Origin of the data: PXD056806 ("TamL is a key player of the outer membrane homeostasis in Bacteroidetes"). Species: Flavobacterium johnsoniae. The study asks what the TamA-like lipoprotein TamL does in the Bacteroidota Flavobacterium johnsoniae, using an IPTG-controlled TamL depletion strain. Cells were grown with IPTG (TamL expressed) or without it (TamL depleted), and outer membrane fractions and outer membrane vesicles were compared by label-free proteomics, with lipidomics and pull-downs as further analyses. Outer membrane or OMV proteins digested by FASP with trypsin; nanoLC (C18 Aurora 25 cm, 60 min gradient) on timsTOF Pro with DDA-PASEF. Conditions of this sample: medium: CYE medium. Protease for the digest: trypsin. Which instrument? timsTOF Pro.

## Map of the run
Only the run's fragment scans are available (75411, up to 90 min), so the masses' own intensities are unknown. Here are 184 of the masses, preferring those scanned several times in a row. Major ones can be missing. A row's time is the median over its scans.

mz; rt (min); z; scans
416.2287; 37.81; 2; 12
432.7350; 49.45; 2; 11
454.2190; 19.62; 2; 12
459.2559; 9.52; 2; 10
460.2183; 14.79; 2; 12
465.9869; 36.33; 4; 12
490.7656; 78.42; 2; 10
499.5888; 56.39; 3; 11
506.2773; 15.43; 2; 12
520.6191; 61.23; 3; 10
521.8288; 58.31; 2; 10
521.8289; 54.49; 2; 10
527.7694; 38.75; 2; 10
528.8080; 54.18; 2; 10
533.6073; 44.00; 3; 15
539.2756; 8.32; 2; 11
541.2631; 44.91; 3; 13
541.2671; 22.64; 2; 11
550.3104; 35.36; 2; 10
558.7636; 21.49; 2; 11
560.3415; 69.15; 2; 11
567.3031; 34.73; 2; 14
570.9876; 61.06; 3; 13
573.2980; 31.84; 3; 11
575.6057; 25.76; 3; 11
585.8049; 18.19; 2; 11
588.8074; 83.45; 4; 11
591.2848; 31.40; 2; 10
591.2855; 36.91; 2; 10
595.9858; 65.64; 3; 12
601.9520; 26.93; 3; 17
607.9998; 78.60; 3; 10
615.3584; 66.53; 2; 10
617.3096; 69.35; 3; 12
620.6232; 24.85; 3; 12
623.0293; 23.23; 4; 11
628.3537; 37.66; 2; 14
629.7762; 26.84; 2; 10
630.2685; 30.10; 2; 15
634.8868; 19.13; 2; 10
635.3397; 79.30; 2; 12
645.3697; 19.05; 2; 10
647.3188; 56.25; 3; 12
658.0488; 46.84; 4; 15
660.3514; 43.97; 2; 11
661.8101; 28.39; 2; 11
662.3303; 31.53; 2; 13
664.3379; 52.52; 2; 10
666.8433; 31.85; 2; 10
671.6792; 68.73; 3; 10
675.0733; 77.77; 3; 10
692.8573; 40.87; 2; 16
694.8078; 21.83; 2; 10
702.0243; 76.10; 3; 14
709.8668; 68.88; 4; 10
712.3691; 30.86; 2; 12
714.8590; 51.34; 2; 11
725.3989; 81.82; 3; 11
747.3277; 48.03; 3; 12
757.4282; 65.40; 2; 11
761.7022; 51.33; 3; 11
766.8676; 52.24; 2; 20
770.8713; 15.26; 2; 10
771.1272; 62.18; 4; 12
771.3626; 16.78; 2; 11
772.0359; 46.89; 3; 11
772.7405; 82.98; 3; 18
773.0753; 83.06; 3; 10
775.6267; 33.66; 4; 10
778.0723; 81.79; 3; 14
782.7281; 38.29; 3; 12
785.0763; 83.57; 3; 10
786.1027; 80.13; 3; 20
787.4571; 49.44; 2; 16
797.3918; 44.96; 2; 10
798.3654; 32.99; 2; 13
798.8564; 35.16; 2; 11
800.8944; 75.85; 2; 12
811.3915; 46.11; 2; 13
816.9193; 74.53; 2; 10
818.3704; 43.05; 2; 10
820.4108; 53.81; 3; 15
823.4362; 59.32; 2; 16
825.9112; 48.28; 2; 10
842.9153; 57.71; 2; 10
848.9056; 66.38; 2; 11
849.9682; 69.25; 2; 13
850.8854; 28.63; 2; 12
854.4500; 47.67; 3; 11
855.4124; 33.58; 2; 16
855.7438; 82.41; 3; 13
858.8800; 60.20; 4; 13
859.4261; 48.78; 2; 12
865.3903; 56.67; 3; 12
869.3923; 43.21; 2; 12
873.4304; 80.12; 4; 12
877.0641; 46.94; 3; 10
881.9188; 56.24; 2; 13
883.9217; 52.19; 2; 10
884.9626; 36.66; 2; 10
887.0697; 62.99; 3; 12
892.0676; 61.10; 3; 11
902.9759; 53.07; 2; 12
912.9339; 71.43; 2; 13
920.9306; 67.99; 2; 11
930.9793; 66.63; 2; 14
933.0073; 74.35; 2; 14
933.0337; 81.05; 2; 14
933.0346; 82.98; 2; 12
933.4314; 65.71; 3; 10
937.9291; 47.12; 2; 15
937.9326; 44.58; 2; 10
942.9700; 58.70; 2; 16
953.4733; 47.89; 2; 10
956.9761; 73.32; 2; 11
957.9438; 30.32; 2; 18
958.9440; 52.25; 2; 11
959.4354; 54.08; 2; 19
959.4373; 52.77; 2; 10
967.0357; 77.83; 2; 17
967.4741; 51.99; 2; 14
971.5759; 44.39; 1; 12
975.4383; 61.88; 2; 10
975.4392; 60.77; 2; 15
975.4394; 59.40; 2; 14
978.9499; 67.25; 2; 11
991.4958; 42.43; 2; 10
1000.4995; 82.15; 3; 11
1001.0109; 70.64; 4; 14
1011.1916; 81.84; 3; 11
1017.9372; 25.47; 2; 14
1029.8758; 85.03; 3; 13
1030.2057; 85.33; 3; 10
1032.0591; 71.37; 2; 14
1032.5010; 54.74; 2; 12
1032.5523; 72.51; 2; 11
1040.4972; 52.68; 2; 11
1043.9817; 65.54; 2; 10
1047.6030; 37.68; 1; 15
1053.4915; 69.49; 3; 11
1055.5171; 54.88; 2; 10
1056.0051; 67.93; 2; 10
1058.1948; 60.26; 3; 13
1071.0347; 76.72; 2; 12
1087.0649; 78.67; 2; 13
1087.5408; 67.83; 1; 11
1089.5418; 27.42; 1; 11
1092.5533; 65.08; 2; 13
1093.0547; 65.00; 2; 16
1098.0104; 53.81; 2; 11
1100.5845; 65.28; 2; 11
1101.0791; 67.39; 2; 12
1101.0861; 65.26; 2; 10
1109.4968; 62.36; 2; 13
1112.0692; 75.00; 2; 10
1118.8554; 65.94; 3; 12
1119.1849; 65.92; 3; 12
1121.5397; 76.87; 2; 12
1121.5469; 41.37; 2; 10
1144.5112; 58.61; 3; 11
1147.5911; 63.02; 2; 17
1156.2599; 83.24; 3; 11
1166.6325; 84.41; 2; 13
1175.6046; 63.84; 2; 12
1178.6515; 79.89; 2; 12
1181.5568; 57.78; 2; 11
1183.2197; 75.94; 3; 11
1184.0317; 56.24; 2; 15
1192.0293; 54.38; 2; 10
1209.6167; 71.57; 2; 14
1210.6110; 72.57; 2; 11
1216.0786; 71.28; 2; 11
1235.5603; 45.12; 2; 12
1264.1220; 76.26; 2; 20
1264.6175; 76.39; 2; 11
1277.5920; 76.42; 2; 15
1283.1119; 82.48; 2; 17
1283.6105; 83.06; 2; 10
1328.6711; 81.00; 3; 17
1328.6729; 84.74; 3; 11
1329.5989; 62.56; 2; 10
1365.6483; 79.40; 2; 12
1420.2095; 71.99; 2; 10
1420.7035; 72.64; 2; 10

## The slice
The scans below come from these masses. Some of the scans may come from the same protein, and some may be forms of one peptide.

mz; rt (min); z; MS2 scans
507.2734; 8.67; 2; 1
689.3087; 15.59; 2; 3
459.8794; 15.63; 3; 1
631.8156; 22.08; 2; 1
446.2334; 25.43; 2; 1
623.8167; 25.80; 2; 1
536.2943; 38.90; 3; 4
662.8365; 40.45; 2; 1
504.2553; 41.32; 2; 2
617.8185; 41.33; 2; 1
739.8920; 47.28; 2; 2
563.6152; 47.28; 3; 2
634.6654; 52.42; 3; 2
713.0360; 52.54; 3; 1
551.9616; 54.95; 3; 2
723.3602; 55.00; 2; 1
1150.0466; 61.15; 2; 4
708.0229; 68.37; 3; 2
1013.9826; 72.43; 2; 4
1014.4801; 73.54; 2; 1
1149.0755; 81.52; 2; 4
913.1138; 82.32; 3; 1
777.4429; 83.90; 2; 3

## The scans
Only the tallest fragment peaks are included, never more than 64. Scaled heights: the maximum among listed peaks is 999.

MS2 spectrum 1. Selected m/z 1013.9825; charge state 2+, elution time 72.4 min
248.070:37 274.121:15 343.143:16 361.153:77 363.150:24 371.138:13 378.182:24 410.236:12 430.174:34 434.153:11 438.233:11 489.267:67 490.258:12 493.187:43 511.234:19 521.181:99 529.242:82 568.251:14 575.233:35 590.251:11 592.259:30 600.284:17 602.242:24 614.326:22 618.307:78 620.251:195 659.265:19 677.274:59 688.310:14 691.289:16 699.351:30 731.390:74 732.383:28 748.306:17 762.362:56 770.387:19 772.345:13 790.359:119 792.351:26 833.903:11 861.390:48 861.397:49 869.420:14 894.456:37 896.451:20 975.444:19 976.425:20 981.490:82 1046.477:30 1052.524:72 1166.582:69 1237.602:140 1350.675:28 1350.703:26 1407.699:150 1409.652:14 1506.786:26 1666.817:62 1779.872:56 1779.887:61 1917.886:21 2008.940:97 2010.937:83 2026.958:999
Fragment matches:
489.27 y4
618.31 y5 +E
731.39 y6 +L
894.46 y7 +Y
981.49 y8 +S
1052.52 y9 +A
1166.58 y10 +N
1237.60 y11 +A
1350.70 y12 +L
1407.70 y13 +G
1506.79 y14 +V
1666.82 y15 +C(+57.02)
833.90 y15^2+
1779.89 y16 +L
248.07 b2 +SC(+57.02)
361.15 b3 +L
521.18 b4 +C(+57.02)
620.25 b5 +V
677.27 b6 +G
790.36 b7 +L
861.40 b8 +A
975.44 b9 +N
1046.48 b10 +A
1409.65 b13 +SYL
343.14 b3-H2O
602.24 b5-H2O
659.27 b6-H2O
772.35 b7-H2O
493.19 a4
592.26 a5
762.36 a7
2026.96 parent
274.12 internal-C(+57.02)L
434.15 internal-C(+57.02)LC(+57.02)
Match: SC(+57.02)LC(+57.02)VGLANASYLENDIK (prob. 0.99)

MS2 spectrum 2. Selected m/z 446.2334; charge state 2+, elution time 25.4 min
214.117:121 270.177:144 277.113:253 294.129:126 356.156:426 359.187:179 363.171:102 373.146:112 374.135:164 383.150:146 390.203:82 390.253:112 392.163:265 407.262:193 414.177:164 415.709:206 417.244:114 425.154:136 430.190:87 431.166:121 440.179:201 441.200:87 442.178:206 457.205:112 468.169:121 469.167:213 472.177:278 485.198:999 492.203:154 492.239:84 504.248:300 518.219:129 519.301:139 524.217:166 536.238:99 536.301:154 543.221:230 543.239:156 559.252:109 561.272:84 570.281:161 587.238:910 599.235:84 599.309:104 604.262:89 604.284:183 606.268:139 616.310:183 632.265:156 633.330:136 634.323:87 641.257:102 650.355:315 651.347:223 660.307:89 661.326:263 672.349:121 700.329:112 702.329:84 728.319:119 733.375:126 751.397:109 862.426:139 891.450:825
Fragment matches:
407.26 y3 +FLK
536.30 y4 +E
650.36 y5 +N
751.40 y6 +T
356.16 b4
485.20 b5 +E
632.27 b6 +F
468.17 b5-NH3
728.32 b7-NH3
214.12 a3
457.21 a5
891.45 parent
390.20 internal-EFL
Match: GT(-18.01)TNEFLK (prob. 0.70); alternatively GTT(-18.01)NEFLK (prob. 0.20)
Too few site-determining ions to place the modification firmly.

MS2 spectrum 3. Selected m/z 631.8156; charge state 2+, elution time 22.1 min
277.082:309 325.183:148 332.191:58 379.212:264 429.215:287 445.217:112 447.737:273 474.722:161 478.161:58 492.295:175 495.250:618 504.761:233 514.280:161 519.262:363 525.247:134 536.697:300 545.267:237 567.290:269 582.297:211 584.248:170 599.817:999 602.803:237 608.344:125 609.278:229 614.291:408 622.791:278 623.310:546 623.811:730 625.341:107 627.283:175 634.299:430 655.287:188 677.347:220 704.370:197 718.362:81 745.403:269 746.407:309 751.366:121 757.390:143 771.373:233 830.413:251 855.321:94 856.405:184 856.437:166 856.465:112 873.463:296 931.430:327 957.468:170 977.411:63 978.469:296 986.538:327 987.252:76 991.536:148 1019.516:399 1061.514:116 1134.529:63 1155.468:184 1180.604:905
Fragment matches:
332.19 y3 +QGK
495.25 y4 +Y
608.34 y5 +I
745.40 y6 +H
873.46 y7 +Q
986.54 y8 +I
567.29 y9^2+ +M(+15.99)
277.08 b2 +EM(+15.99)
655.29 b5 +IQH
931.43 b7 +IY
856.44 y7-NH3
704.37 b6-CH4SO
623.31 parent-NH3^2+
492.30 internal-IQHI
623.81 parent-NH3^2+ isotope
Match: EM(+15.99)IQHIYQGK (prob. 0.99)

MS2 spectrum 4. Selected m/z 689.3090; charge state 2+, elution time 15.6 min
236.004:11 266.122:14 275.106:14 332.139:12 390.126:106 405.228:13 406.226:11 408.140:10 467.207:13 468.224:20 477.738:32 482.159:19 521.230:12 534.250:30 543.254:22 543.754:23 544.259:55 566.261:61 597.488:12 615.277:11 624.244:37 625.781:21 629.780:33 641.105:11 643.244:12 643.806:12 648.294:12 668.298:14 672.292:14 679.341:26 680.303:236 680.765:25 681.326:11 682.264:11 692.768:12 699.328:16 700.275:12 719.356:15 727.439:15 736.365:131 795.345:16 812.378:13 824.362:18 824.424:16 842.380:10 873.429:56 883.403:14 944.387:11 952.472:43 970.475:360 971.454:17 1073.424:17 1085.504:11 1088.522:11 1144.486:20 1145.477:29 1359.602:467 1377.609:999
Fragment matches:
406.23 y4
566.26 y5 +C(+57.02)
679.34 y6 +I
736.37 y7 +G
873.43 y8 +H
970.48 y9 +P
1085.50 y10 +D
543.25 y10^2+
408.14 b3 +EYD
1073.42 b9
1144.49 b10 +A
952.47 y9-H2O
534.25 y10-H2O^2+
275.11 b2-H2O
390.13 b3-H2O
624.24 b5-H2O
680.30 parent-H2O^2+
1377.61 parent
543.75 y10^2+ isotope
Match: EYDPHGIC(+57.02)TASK (prob. 0.99)

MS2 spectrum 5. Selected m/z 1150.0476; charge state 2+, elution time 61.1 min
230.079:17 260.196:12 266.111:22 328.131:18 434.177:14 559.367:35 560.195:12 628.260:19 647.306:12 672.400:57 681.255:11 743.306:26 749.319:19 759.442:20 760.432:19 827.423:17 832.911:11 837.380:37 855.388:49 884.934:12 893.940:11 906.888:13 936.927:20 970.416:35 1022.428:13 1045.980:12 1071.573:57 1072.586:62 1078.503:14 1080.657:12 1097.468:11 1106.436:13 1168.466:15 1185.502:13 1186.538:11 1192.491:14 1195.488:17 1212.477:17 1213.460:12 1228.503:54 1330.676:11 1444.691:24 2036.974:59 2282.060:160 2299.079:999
Fragment matches:
260.20 y2 +LK
672.40 y6
759.44 y7 +S
1071.57 y10 +PNT
1444.69 y14
893.94 y17^2+ +DNI
628.26 b5
855.39 b7 +NI
970.42 b8 +D
1228.50 b11 +GSN
827.42 y16-H2O^2+
884.93 y17-H2O^2+
837.38 b7-H2O
2299.08 parent
Match: YTFTDNIDGSNPNTSNANILK (prob. 0.90)

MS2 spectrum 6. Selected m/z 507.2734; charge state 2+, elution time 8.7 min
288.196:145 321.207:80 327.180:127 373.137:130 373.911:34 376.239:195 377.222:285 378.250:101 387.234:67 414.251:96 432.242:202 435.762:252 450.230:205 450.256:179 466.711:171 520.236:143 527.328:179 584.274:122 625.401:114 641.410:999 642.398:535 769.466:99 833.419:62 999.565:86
Fragment matches:
641.41 y6
321.21 y6^2+
769.47 y7 +Q
373.14 b3 +DEQ
414.25 y4-NH3
527.33 y5-NH3
Match: DEQPLKGAR (prob. 0.90)

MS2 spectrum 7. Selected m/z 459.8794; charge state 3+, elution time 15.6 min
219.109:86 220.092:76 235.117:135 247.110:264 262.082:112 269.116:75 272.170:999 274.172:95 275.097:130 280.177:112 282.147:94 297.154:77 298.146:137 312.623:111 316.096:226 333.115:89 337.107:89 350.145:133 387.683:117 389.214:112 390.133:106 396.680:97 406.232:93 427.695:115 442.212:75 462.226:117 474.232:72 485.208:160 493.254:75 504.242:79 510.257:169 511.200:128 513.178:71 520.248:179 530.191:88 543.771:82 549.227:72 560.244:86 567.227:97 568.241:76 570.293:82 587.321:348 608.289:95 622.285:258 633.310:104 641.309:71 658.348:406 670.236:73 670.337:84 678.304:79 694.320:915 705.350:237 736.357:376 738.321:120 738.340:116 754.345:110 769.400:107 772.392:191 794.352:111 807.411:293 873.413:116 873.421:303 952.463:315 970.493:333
The same neutral mass as scan 4, in a different charge state and at about the same time. The peaks in common include scan 4's y4, y7, y8 and y9.
Fragment matches:
406.23 y4
736.36 y7 +GIC(+57.02)
873.42 y8 +H
970.49 y9 +P
350.15 b6^2+
549.23 y5-NH3
952.46 y9-H2O
390.13 b3-H2O
312.62 b5-H2O^2+
794.35 b7-H2O
Match: EYDPHGIC(+57.02)TASK (prob. 0.90)

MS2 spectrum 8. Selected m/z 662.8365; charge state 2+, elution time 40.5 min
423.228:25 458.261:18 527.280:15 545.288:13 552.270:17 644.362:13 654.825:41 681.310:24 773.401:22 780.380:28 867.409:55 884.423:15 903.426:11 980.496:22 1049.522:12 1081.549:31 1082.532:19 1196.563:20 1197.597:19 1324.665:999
Fragment matches:
423.23 y3 +FEK
552.27 y4 +E
681.31 y5 +E
780.38 y6 +V
867.41 y7 +S
980.50 y8 +L
1081.55 y9 +T
1196.56 y10 +D
458.26 b4
545.29 b5 +S
644.36 b6 +V
773.40 b7 +E
1049.52 b9 +EF
527.28 b5-H2O
884.42 b8-H2O
1324.67 parent
Match: KDTLSVEEFEK (prob. 0.99)

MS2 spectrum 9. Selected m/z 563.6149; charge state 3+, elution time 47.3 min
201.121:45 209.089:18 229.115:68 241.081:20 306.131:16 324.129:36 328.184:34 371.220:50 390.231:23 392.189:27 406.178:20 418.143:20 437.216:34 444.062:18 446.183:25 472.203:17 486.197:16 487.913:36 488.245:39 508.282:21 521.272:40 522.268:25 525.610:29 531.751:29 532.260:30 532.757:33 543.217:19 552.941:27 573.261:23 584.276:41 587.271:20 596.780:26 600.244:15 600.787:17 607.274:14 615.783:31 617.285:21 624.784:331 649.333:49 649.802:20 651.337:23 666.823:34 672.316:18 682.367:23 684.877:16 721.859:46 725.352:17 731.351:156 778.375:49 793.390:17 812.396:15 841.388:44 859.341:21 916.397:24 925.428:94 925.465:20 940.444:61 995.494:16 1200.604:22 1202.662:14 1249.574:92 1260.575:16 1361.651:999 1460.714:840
Fragment matches:
390.23 y3 +KDK
521.27 y4 +M
649.33 y5 +Q
778.38 y6 +E
925.43 y7 +F
531.75 y8^2+ +H
624.78 y10^2+ +GE
1361.65 y11 +L
1460.71 y12 +V
229.12 b2 +DI
328.18 b3 +V
587.27 y9-H2O^2+
615.78 y10-H2O^2+
672.32 y11-H2O^2+
721.86 y12-H2O^2+
201.12 a2
324.13 internal-GEH
543.22 internal-EHFE
Match: DIVLGEHFEQMKDK (prob. 0.99)

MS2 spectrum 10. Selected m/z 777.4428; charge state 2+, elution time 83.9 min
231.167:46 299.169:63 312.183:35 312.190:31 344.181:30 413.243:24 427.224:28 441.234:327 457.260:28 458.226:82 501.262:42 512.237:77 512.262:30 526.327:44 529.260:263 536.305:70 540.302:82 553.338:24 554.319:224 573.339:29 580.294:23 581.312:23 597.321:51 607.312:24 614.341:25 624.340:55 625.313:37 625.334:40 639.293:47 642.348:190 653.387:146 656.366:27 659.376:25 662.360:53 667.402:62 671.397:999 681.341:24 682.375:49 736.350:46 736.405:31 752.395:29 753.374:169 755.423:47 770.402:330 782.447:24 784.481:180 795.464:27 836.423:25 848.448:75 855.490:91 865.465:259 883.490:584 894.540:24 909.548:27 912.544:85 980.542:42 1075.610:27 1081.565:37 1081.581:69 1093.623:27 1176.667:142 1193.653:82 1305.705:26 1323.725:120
Fragment matches:
231.17 y2 +LV
671.40 y6
784.48 y7 +I
912.54 y8 +Q
344.18 b3 +TEL
458.23 b4 +N
529.26 b5 +A
642.35 b6 +I
770.40 b7 +Q
883.49 b8 +I
980.54 b9 +P
1081.58 b10 +T
1323.73 b12 +LE
653.39 y6-H2O
894.54 y8-H2O
512.24 b5-NH3
624.34 b6-H2O
625.31 b6-NH3
752.40 b7-H2O
753.37 b7-NH3
865.47 b8-H2O
1176.67 b11-H2O
1305.71 b12-H2O
855.49 a8
299.17 internal-LNA
312.19 internal-IPT
441.23 internal-PTLE
554.32 internal-PTLEL
Match: TELNAIQIPTLELV (prob. 0.99)

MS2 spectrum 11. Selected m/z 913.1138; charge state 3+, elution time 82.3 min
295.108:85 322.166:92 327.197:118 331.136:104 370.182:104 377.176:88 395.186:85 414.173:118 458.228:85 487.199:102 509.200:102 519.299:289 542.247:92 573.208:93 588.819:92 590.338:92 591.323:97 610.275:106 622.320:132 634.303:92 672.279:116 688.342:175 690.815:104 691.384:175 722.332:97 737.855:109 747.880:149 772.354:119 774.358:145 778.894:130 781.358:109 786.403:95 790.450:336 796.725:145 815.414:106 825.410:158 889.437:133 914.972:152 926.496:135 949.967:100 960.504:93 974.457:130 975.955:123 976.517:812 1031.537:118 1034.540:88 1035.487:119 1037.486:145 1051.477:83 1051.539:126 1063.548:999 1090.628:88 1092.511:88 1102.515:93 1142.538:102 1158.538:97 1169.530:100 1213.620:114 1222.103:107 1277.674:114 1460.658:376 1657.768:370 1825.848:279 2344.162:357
Fragment matches:
519.30 y4
590.34 y5 +A
691.38 y6 +T
790.45 y7 +V
976.52 y9 +GE
1063.55 y10 +S
588.82 y11^2+ +I
1277.67 y12 +T
2344.16 y20
1222.10 y21^2+ +V
295.11 b2 +MY
509.20 b4 +VD
672.28 b5 +Y
1460.66 b11
781.36 b12^2+ +T
974.46 b16^2+
1213.62 y21-NH3^2+
772.35 b12-H2O^2+
1657.77 b13-NH3
Match: MYVDYFRNEIETISGEVTAMQIK (prob. 0.99)

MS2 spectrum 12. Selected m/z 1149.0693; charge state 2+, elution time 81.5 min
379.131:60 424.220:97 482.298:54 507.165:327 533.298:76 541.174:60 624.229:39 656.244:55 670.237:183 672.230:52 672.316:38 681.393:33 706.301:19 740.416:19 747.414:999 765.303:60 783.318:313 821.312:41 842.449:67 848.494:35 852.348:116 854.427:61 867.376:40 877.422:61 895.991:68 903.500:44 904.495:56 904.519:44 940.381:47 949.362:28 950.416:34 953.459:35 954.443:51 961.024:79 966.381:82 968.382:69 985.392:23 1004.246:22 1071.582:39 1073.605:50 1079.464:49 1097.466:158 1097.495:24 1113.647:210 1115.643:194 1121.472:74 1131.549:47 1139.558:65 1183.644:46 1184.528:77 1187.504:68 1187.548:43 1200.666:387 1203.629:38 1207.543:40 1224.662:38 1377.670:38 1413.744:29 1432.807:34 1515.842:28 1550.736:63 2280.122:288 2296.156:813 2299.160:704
Fragment matches:
747.41 y6
903.50 y8 +GV
1113.65 y10 +PL
1200.67 y11 +S
895.99 y16^2+
507.17 b4
670.24 b5 +Y
783.32 b6 +L
1097.47 b9 +SNI
1184.53 b10 +S
1550.74 b14
1183.64 y11-NH3
961.02 y17-NH3^2+
765.30 b6-H2O
852.35 b7-H2O
966.38 b8-H2O
1079.46 b9-H2O
424.22 internal-FYL
Match: EDDFYLSNISPLGVPFNTLR (prob. 0.90)

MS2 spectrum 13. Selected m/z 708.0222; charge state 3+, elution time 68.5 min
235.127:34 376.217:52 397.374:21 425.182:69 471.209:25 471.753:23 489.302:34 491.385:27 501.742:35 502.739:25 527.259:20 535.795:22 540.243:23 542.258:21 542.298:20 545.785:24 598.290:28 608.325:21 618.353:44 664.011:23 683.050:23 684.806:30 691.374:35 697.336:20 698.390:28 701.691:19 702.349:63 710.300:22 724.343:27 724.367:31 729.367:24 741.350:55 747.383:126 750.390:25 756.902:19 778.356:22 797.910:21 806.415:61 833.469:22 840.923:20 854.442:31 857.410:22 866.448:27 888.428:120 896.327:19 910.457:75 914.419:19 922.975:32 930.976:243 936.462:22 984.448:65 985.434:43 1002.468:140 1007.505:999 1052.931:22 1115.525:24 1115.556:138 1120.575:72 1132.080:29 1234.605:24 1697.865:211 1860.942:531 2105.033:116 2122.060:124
Fragment matches:
376.22 y3 +TQK
489.30 y4 +I
618.35 y5 +E
747.38 y6 +E
910.46 y7 +Y
1007.51 y8 +P
1120.58 y9 +I
1697.87 y14
1860.94 y15 +Y
930.98 y15^2+
425.18 b3 +NFY
741.35 b6 +STK
888.43 b7 +F
1002.47 b8 +N
501.74 b8^2+
1115.56 b9 +I
729.37 y6-H2O
840.92 y14-NH3^2+
724.34 b6-NH3
984.45 b8-H2O
985.43 b8-NH3
598.29 b10-NH3^2+
702.35 parent-NH3^3+
2122.06 parent
Match: NFYSTKFNIPYEEITQK (prob. 0.99)

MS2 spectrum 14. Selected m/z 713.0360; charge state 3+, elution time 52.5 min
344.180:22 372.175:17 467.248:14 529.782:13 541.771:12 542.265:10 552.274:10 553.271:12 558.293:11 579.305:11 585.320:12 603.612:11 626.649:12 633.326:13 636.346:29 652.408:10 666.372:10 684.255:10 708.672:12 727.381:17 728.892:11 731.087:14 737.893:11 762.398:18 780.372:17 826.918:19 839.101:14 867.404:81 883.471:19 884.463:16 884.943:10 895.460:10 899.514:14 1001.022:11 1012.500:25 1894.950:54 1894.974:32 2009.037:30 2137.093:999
Fragment matches:
780.37 y6
867.40 y7 +S
762.40 y13^2+
826.92 y14^2+ +E
883.47 y15^2+ +L
1894.97 y16 +E
1012.50 y17^2+ +E
372.18 b3 +LEE
579.31 b10^2+
728.89 b13^2+ +LSV
467.25 b4-H2O
344.18 a3
2137.09 parent
Match: LEELEAKKDTLSVEEFEK (prob. 0.99)

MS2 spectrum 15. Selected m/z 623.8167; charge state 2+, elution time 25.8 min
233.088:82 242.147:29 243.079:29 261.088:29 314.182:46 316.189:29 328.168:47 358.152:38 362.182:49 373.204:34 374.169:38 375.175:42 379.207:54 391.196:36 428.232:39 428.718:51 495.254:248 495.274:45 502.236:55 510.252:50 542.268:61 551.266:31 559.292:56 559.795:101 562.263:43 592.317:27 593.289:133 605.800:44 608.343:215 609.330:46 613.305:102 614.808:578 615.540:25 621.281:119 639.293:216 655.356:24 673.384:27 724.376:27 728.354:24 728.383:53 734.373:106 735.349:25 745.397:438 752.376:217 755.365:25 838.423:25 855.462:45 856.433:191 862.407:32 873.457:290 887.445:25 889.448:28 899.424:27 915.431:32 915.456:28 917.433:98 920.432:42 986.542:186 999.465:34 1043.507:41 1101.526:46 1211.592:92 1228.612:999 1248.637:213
Relative to scan 3, the neutral mass is about 16.00 Da lighter. Shared peaks include that scan's y4, y5, y6, y7 and y8. Moved by the same mass, divided by the ion's charge: that scan's b2 to 261.09, b5 to 639.29, b7 to 915.43, y9^2+ to 559.29.
Fragment matches:
495.25 y4
608.34 y5 +I
745.40 y6 +H
373.20 y6^2+
873.46 y7 +Q
986.54 y8 +I
559.29 y9^2+ +M
261.09 b2 +EM
374.17 b3 +I
502.24 b4 +Q
639.29 b5 +H
752.38 b6 +I
915.43 b7 +Y
1043.51 b8 +Q
314.18 y3-H2O
728.38 y6-NH3
856.43 y7-NH3
428.72 y7-NH3^2+
243.08 b2-H2O
621.28 b5-H2O
734.37 b6-H2O
735.35 b6-NH3
724.38 a6
887.45 a7
614.81 parent-H2O^2+
379.21 internal-IQH
510.25 internal-MIQH
Match: EMIQHIYQGK (prob. 0.99)

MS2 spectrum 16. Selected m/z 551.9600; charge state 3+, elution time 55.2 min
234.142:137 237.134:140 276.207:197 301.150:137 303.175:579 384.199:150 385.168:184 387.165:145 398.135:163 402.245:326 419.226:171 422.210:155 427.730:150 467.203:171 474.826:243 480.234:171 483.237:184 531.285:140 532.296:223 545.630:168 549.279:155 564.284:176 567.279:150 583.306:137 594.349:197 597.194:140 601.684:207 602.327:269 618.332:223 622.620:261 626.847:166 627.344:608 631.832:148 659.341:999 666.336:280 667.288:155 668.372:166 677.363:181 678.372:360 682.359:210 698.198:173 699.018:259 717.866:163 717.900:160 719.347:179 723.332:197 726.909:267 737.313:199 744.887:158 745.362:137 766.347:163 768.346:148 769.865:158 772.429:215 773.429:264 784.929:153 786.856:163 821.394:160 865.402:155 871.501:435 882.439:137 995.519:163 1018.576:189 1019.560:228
Fragment matches:
303.18 y3 +GAR
402.25 y4 +V
531.29 y5 +E
602.33 y6 +A
659.34 y7 +G
772.43 y8 +I
871.50 y9 +V
1018.58 y10 +F
626.85 y12^2+ +PH
677.36 y13^2+ +T
726.91 y14^2+ +V
301.15 b3 +SNV
882.44 b8
995.52 b9 +I
618.33 y12-NH3^2+
668.37 y13-H2O^2+
717.90 y14-H2O^2+
385.17 b4-NH3
766.35 b7-NH3
384.20 internal-HFV
483.24 internal-TPHF
Match: SNVTPHFVIGAEVGAR (prob. 0.99)

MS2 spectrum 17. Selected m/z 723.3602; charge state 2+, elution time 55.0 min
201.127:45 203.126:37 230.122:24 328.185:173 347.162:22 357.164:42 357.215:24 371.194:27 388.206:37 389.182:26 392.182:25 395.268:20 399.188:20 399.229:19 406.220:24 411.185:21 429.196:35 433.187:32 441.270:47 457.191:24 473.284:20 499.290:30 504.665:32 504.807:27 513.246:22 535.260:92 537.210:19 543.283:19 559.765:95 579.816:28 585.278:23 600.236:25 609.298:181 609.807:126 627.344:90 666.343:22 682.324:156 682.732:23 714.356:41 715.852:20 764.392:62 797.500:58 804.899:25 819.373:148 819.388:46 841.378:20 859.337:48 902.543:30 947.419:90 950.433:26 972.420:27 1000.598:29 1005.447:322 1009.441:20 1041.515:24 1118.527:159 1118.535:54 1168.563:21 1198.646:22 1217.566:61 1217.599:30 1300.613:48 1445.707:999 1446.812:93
Relative to scan 9, the neutral mass is about 243.12 Da lighter. Shared peaks include that scan's b3. Moved by the same mass: scan 9's y5 to 406.22 (y3 here), y6 to 535.26 (y4 here), y7 to 682.32 (y5 here), y11 to 1118.53 (y9 here), y12 to 1217.60 (y10 here).
Fragment matches:
406.22 y3 +QMK
535.26 y4 +E
682.32 y5 +F
819.39 y6 +H
1005.45 y8 +GE
1118.53 y9 +L
559.77 y9^2+
1217.60 y10 +V
609.30 y10^2+
328.19 b3 +DIV
441.27 b4 +L
627.34 b6 +GE
764.39 b7 +H
1168.56 b10 +FEQ
389.18 y3-NH3
201.13 a2
714.36 parent-H2O^2+
1445.71 parent
Match: DIVLGEHFEQMK (prob. 0.99)

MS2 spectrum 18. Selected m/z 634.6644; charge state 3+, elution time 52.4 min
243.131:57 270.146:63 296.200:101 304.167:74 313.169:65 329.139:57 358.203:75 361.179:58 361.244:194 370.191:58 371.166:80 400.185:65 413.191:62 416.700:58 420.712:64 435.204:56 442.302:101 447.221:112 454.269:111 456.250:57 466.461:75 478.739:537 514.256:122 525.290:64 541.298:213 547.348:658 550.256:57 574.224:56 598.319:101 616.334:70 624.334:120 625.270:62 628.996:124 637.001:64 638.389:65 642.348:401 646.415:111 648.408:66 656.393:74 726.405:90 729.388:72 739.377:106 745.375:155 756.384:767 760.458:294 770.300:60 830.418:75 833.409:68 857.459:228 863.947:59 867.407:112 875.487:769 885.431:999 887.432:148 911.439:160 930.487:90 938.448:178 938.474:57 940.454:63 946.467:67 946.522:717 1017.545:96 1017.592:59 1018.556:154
Fragment matches: none
Match: no reliable match

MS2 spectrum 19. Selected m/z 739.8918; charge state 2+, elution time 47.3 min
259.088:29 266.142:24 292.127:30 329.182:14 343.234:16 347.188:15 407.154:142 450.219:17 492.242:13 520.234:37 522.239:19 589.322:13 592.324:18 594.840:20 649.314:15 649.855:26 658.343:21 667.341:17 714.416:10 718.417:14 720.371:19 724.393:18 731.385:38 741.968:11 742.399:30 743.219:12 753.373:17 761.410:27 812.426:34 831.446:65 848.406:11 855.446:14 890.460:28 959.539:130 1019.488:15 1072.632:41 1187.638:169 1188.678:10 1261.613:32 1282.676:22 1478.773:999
Fragment matches:
347.19 y3 +EAK
589.32 y5 +EL
831.45 y7 +LE
959.54 y8 +K
1072.63 y9 +I
1187.64 y10 +D
658.34 y11^2+ +Q
292.13 b2 +YQ
407.15 b3 +D
520.23 b4 +I
761.41 b6 +KL
890.46 b7 +E
1019.49 b8 +E
1261.61 b10 +LE
329.18 y3-H2O
649.86 y11-NH3^2+
492.24 a4
731.39 parent-NH3^2+
Match: YQDIKLEELEAK (prob. 0.99)

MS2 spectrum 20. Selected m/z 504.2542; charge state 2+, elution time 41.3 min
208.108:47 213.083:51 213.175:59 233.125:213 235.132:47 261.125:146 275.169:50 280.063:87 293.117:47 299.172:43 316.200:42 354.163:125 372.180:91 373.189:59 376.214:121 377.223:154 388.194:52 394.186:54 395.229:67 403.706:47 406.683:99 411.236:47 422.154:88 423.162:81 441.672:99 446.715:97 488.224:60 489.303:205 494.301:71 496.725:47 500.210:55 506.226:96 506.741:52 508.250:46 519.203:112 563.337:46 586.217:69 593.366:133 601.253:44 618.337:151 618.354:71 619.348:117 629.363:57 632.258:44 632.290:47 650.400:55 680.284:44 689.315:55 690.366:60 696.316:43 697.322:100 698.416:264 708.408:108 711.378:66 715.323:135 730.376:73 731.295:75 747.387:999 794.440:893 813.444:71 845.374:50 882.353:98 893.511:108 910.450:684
Against scan 13, the neutral mass is about 1114.55 Da lighter. Shared peaks include scan 13's y3, y4, y5, y6 and y7.
Fragment matches:
275.17 y2 +QK
376.21 y3 +T
489.30 y4 +I
618.35 y5 +E
747.39 y6 +E
910.45 y7 +Y
261.13 b2 +PY
519.20 b4 +EE
632.29 b5 +I
715.32 b6-H2O
233.13 a2
422.15 internal-YEE
Match: PYEEITQK (prob. 0.99)

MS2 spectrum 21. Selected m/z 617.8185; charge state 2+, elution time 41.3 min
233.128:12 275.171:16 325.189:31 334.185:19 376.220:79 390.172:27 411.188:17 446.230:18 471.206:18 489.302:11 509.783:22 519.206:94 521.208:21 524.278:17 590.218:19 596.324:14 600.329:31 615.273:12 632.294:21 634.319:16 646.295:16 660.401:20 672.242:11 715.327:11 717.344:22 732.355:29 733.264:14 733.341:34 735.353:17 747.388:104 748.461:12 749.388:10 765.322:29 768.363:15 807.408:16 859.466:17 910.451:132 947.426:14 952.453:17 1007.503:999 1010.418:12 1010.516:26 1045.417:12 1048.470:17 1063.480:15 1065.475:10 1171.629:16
Against scan 20, this peptide measures about 227.13 Da heavier. Recurring here: scan 20's y2, y3, y4, y6 and y7.
Fragment matches:
275.17 y2 +QK
376.22 y3 +T
489.30 y4 +I
747.39 y6 +EE
910.45 y7 +Y
1007.50 y8 +P
325.19 b3 +NIP
600.33 y5-H2O
519.21 internal-PYEE
632.29 internal-PYEEI
733.34 internal-PYEEIT
Match: NIPYEEITQK (prob. 0.99)

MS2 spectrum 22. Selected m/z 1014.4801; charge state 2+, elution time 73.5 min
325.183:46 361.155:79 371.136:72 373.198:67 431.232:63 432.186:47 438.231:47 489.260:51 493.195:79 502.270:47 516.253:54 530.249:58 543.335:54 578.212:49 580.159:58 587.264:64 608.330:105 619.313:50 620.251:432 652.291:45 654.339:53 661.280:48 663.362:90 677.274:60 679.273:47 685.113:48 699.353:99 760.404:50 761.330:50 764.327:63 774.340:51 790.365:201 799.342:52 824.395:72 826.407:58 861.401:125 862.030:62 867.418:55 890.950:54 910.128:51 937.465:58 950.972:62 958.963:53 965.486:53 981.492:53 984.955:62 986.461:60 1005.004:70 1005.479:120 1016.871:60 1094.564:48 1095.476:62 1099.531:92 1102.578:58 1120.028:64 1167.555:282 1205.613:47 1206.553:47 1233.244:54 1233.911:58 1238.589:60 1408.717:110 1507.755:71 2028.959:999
Relative to scan 1, this peptide measures about 1.00 Da heavier. Recurring here: that scan's b3, b5, b6, b7, b8, y4 and y8. Moved by the same mass: that scan's y10 to 1167.56, y11 to 1238.59, y13 to 1408.72, y14 to 1507.76.
Fragment matches:
489.26 y4
981.49 y8
1167.56 y10 +N(+0.98)A
1238.59 y11 +A
1408.72 y13 +GL
1507.76 y14 +V
890.95 y16^2+ +LC(+57.02)
361.16 b3 +SC(+57.02)L
620.25 b5 +C(+57.02)V
677.27 b6 +G
790.37 b7 +L
861.40 b8 +A
1005.48 parent-H2O^2+
Match: SC(+57.02)LC(+57.02)VGLAN(+0.98)ASYLENDIK (prob. 0.95)

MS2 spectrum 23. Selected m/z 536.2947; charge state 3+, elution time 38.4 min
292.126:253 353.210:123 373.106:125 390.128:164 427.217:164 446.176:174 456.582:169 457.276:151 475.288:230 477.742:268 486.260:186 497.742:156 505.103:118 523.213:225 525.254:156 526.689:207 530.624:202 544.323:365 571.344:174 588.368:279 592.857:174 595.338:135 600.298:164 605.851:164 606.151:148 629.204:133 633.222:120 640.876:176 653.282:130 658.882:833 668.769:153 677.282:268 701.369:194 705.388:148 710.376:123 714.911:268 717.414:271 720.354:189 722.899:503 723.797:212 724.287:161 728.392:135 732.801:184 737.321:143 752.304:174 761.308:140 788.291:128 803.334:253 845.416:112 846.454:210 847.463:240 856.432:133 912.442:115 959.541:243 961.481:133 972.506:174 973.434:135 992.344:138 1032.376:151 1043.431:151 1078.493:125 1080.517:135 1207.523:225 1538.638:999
Compared with scan 19, this peptide measures about 128.09 Da heavier. Shared peaks include that scan's b2. Moved by the same mass: scan 19's y3 to 475.29 (y4 here), y5 to 717.41 (y6 here), y7 to 959.54 (y8 here).
Fragment matches:
475.29 y4
588.37 y5 +L
717.41 y6 +E
846.45 y7 +E
959.54 y8 +L
544.32 y9^2+ +K
292.13 b2 +YQ
457.28 y4-H2O
571.34 y5-NH3
390.13 b3-NH3
530.62 parent-NH3^3+
Match: YQDIKLEELEAKK (prob. 0.99)

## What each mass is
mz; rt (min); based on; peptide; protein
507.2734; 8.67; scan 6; DEQPLKGAR; ahcY
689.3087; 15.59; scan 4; EYDPHGIC(+57.02)TASK; Uncharacterized protein (A5FMM2)
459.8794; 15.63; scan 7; EYDPHGIC(+57.02)TASK; Uncharacterized protein (A5FMM2)
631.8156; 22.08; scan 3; EM(+15.99)IQHIYQGK; Uncharacterized protein (A5FMM2)
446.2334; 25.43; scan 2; GT(-18.01)TNEFLK (site uncertain); Uncharacterized protein (A5FMM2)
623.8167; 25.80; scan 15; EMIQHIYQGK; Uncharacterized protein (A5FMM2)
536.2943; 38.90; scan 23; YQDIKLEELEAKK; Uncharacterized protein (A5FMM2)
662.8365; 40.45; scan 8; KDTLSVEEFEK; Uncharacterized protein (A5FMM2)
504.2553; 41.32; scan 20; PYEEITQK; Uncharacterized protein (A5FMM2)
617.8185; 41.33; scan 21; NIPYEEITQK; Uncharacterized protein (A5FMM2)
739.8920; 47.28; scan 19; YQDIKLEELEAK; Uncharacterized protein (A5FMM2)
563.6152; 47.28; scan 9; DIVLGEHFEQMKDK; ahcY
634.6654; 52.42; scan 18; unknown; -
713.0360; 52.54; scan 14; LEELEAKKDTLSVEEFEK; Uncharacterized protein (A5FMM2)
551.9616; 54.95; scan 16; SNVTPHFVIGAEVGAR; DUF6089 domain-containing protein (A0A1M5G1Z7)
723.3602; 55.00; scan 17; DIVLGEHFEQMK; ahcY
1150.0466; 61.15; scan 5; YTFTDNIDGSNPNTSNANILK; DUF6089 domain-containing protein (A0A1M5G1Z7)
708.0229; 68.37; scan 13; NFYSTKFNIPYEEITQK; Uncharacterized protein (A5FMM2)
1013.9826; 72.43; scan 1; SC(+57.02)LC(+57.02)VGLANASYLENDIK; Uncharacterized protein (A5FMM2)
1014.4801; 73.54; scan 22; SC(+57.02)LC(+57.02)VGLAN(+0.98)ASYLENDIK; Uncharacterized protein (A5FMM2)
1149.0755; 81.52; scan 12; EDDFYLSNISPLGVPFNTLR; Uncharacterized protein (A5FMM2)
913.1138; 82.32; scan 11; MYVDYFRNEIETISGEVTAMQIK; Uncharacterized protein (A5FMM2)
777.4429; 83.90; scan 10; TELNAIQIPTLELV; Uncharacterized protein (A5FMM2)

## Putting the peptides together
- Scans 1, 2, 3, 4, 7, 8, 10, 11, 12, 13, 14, 15, 19, 20, 21, 22 and 23: 14 peptides of Uncharacterized protein (Fjoh_0504, A5FMM2). These scans cover residues 48-64, 361-388, 411-422, 424-446, 455-472, 499-508, 525-547 and 589-602 of its 602 residues.
- Scans 5 and 16: 2 peptides of DUF6089 domain-containing protein (SAMN05444388_101220, A0A1M5G1Z7). These scans cover residues 163-199 of its 229 residues.
- Scans 6, 9 and 17: 3 peptides of Adenosylhomocysteinase (ahcY, A5FJK3). These scans cover residues 45-53 and 286-299 of its 438 residues.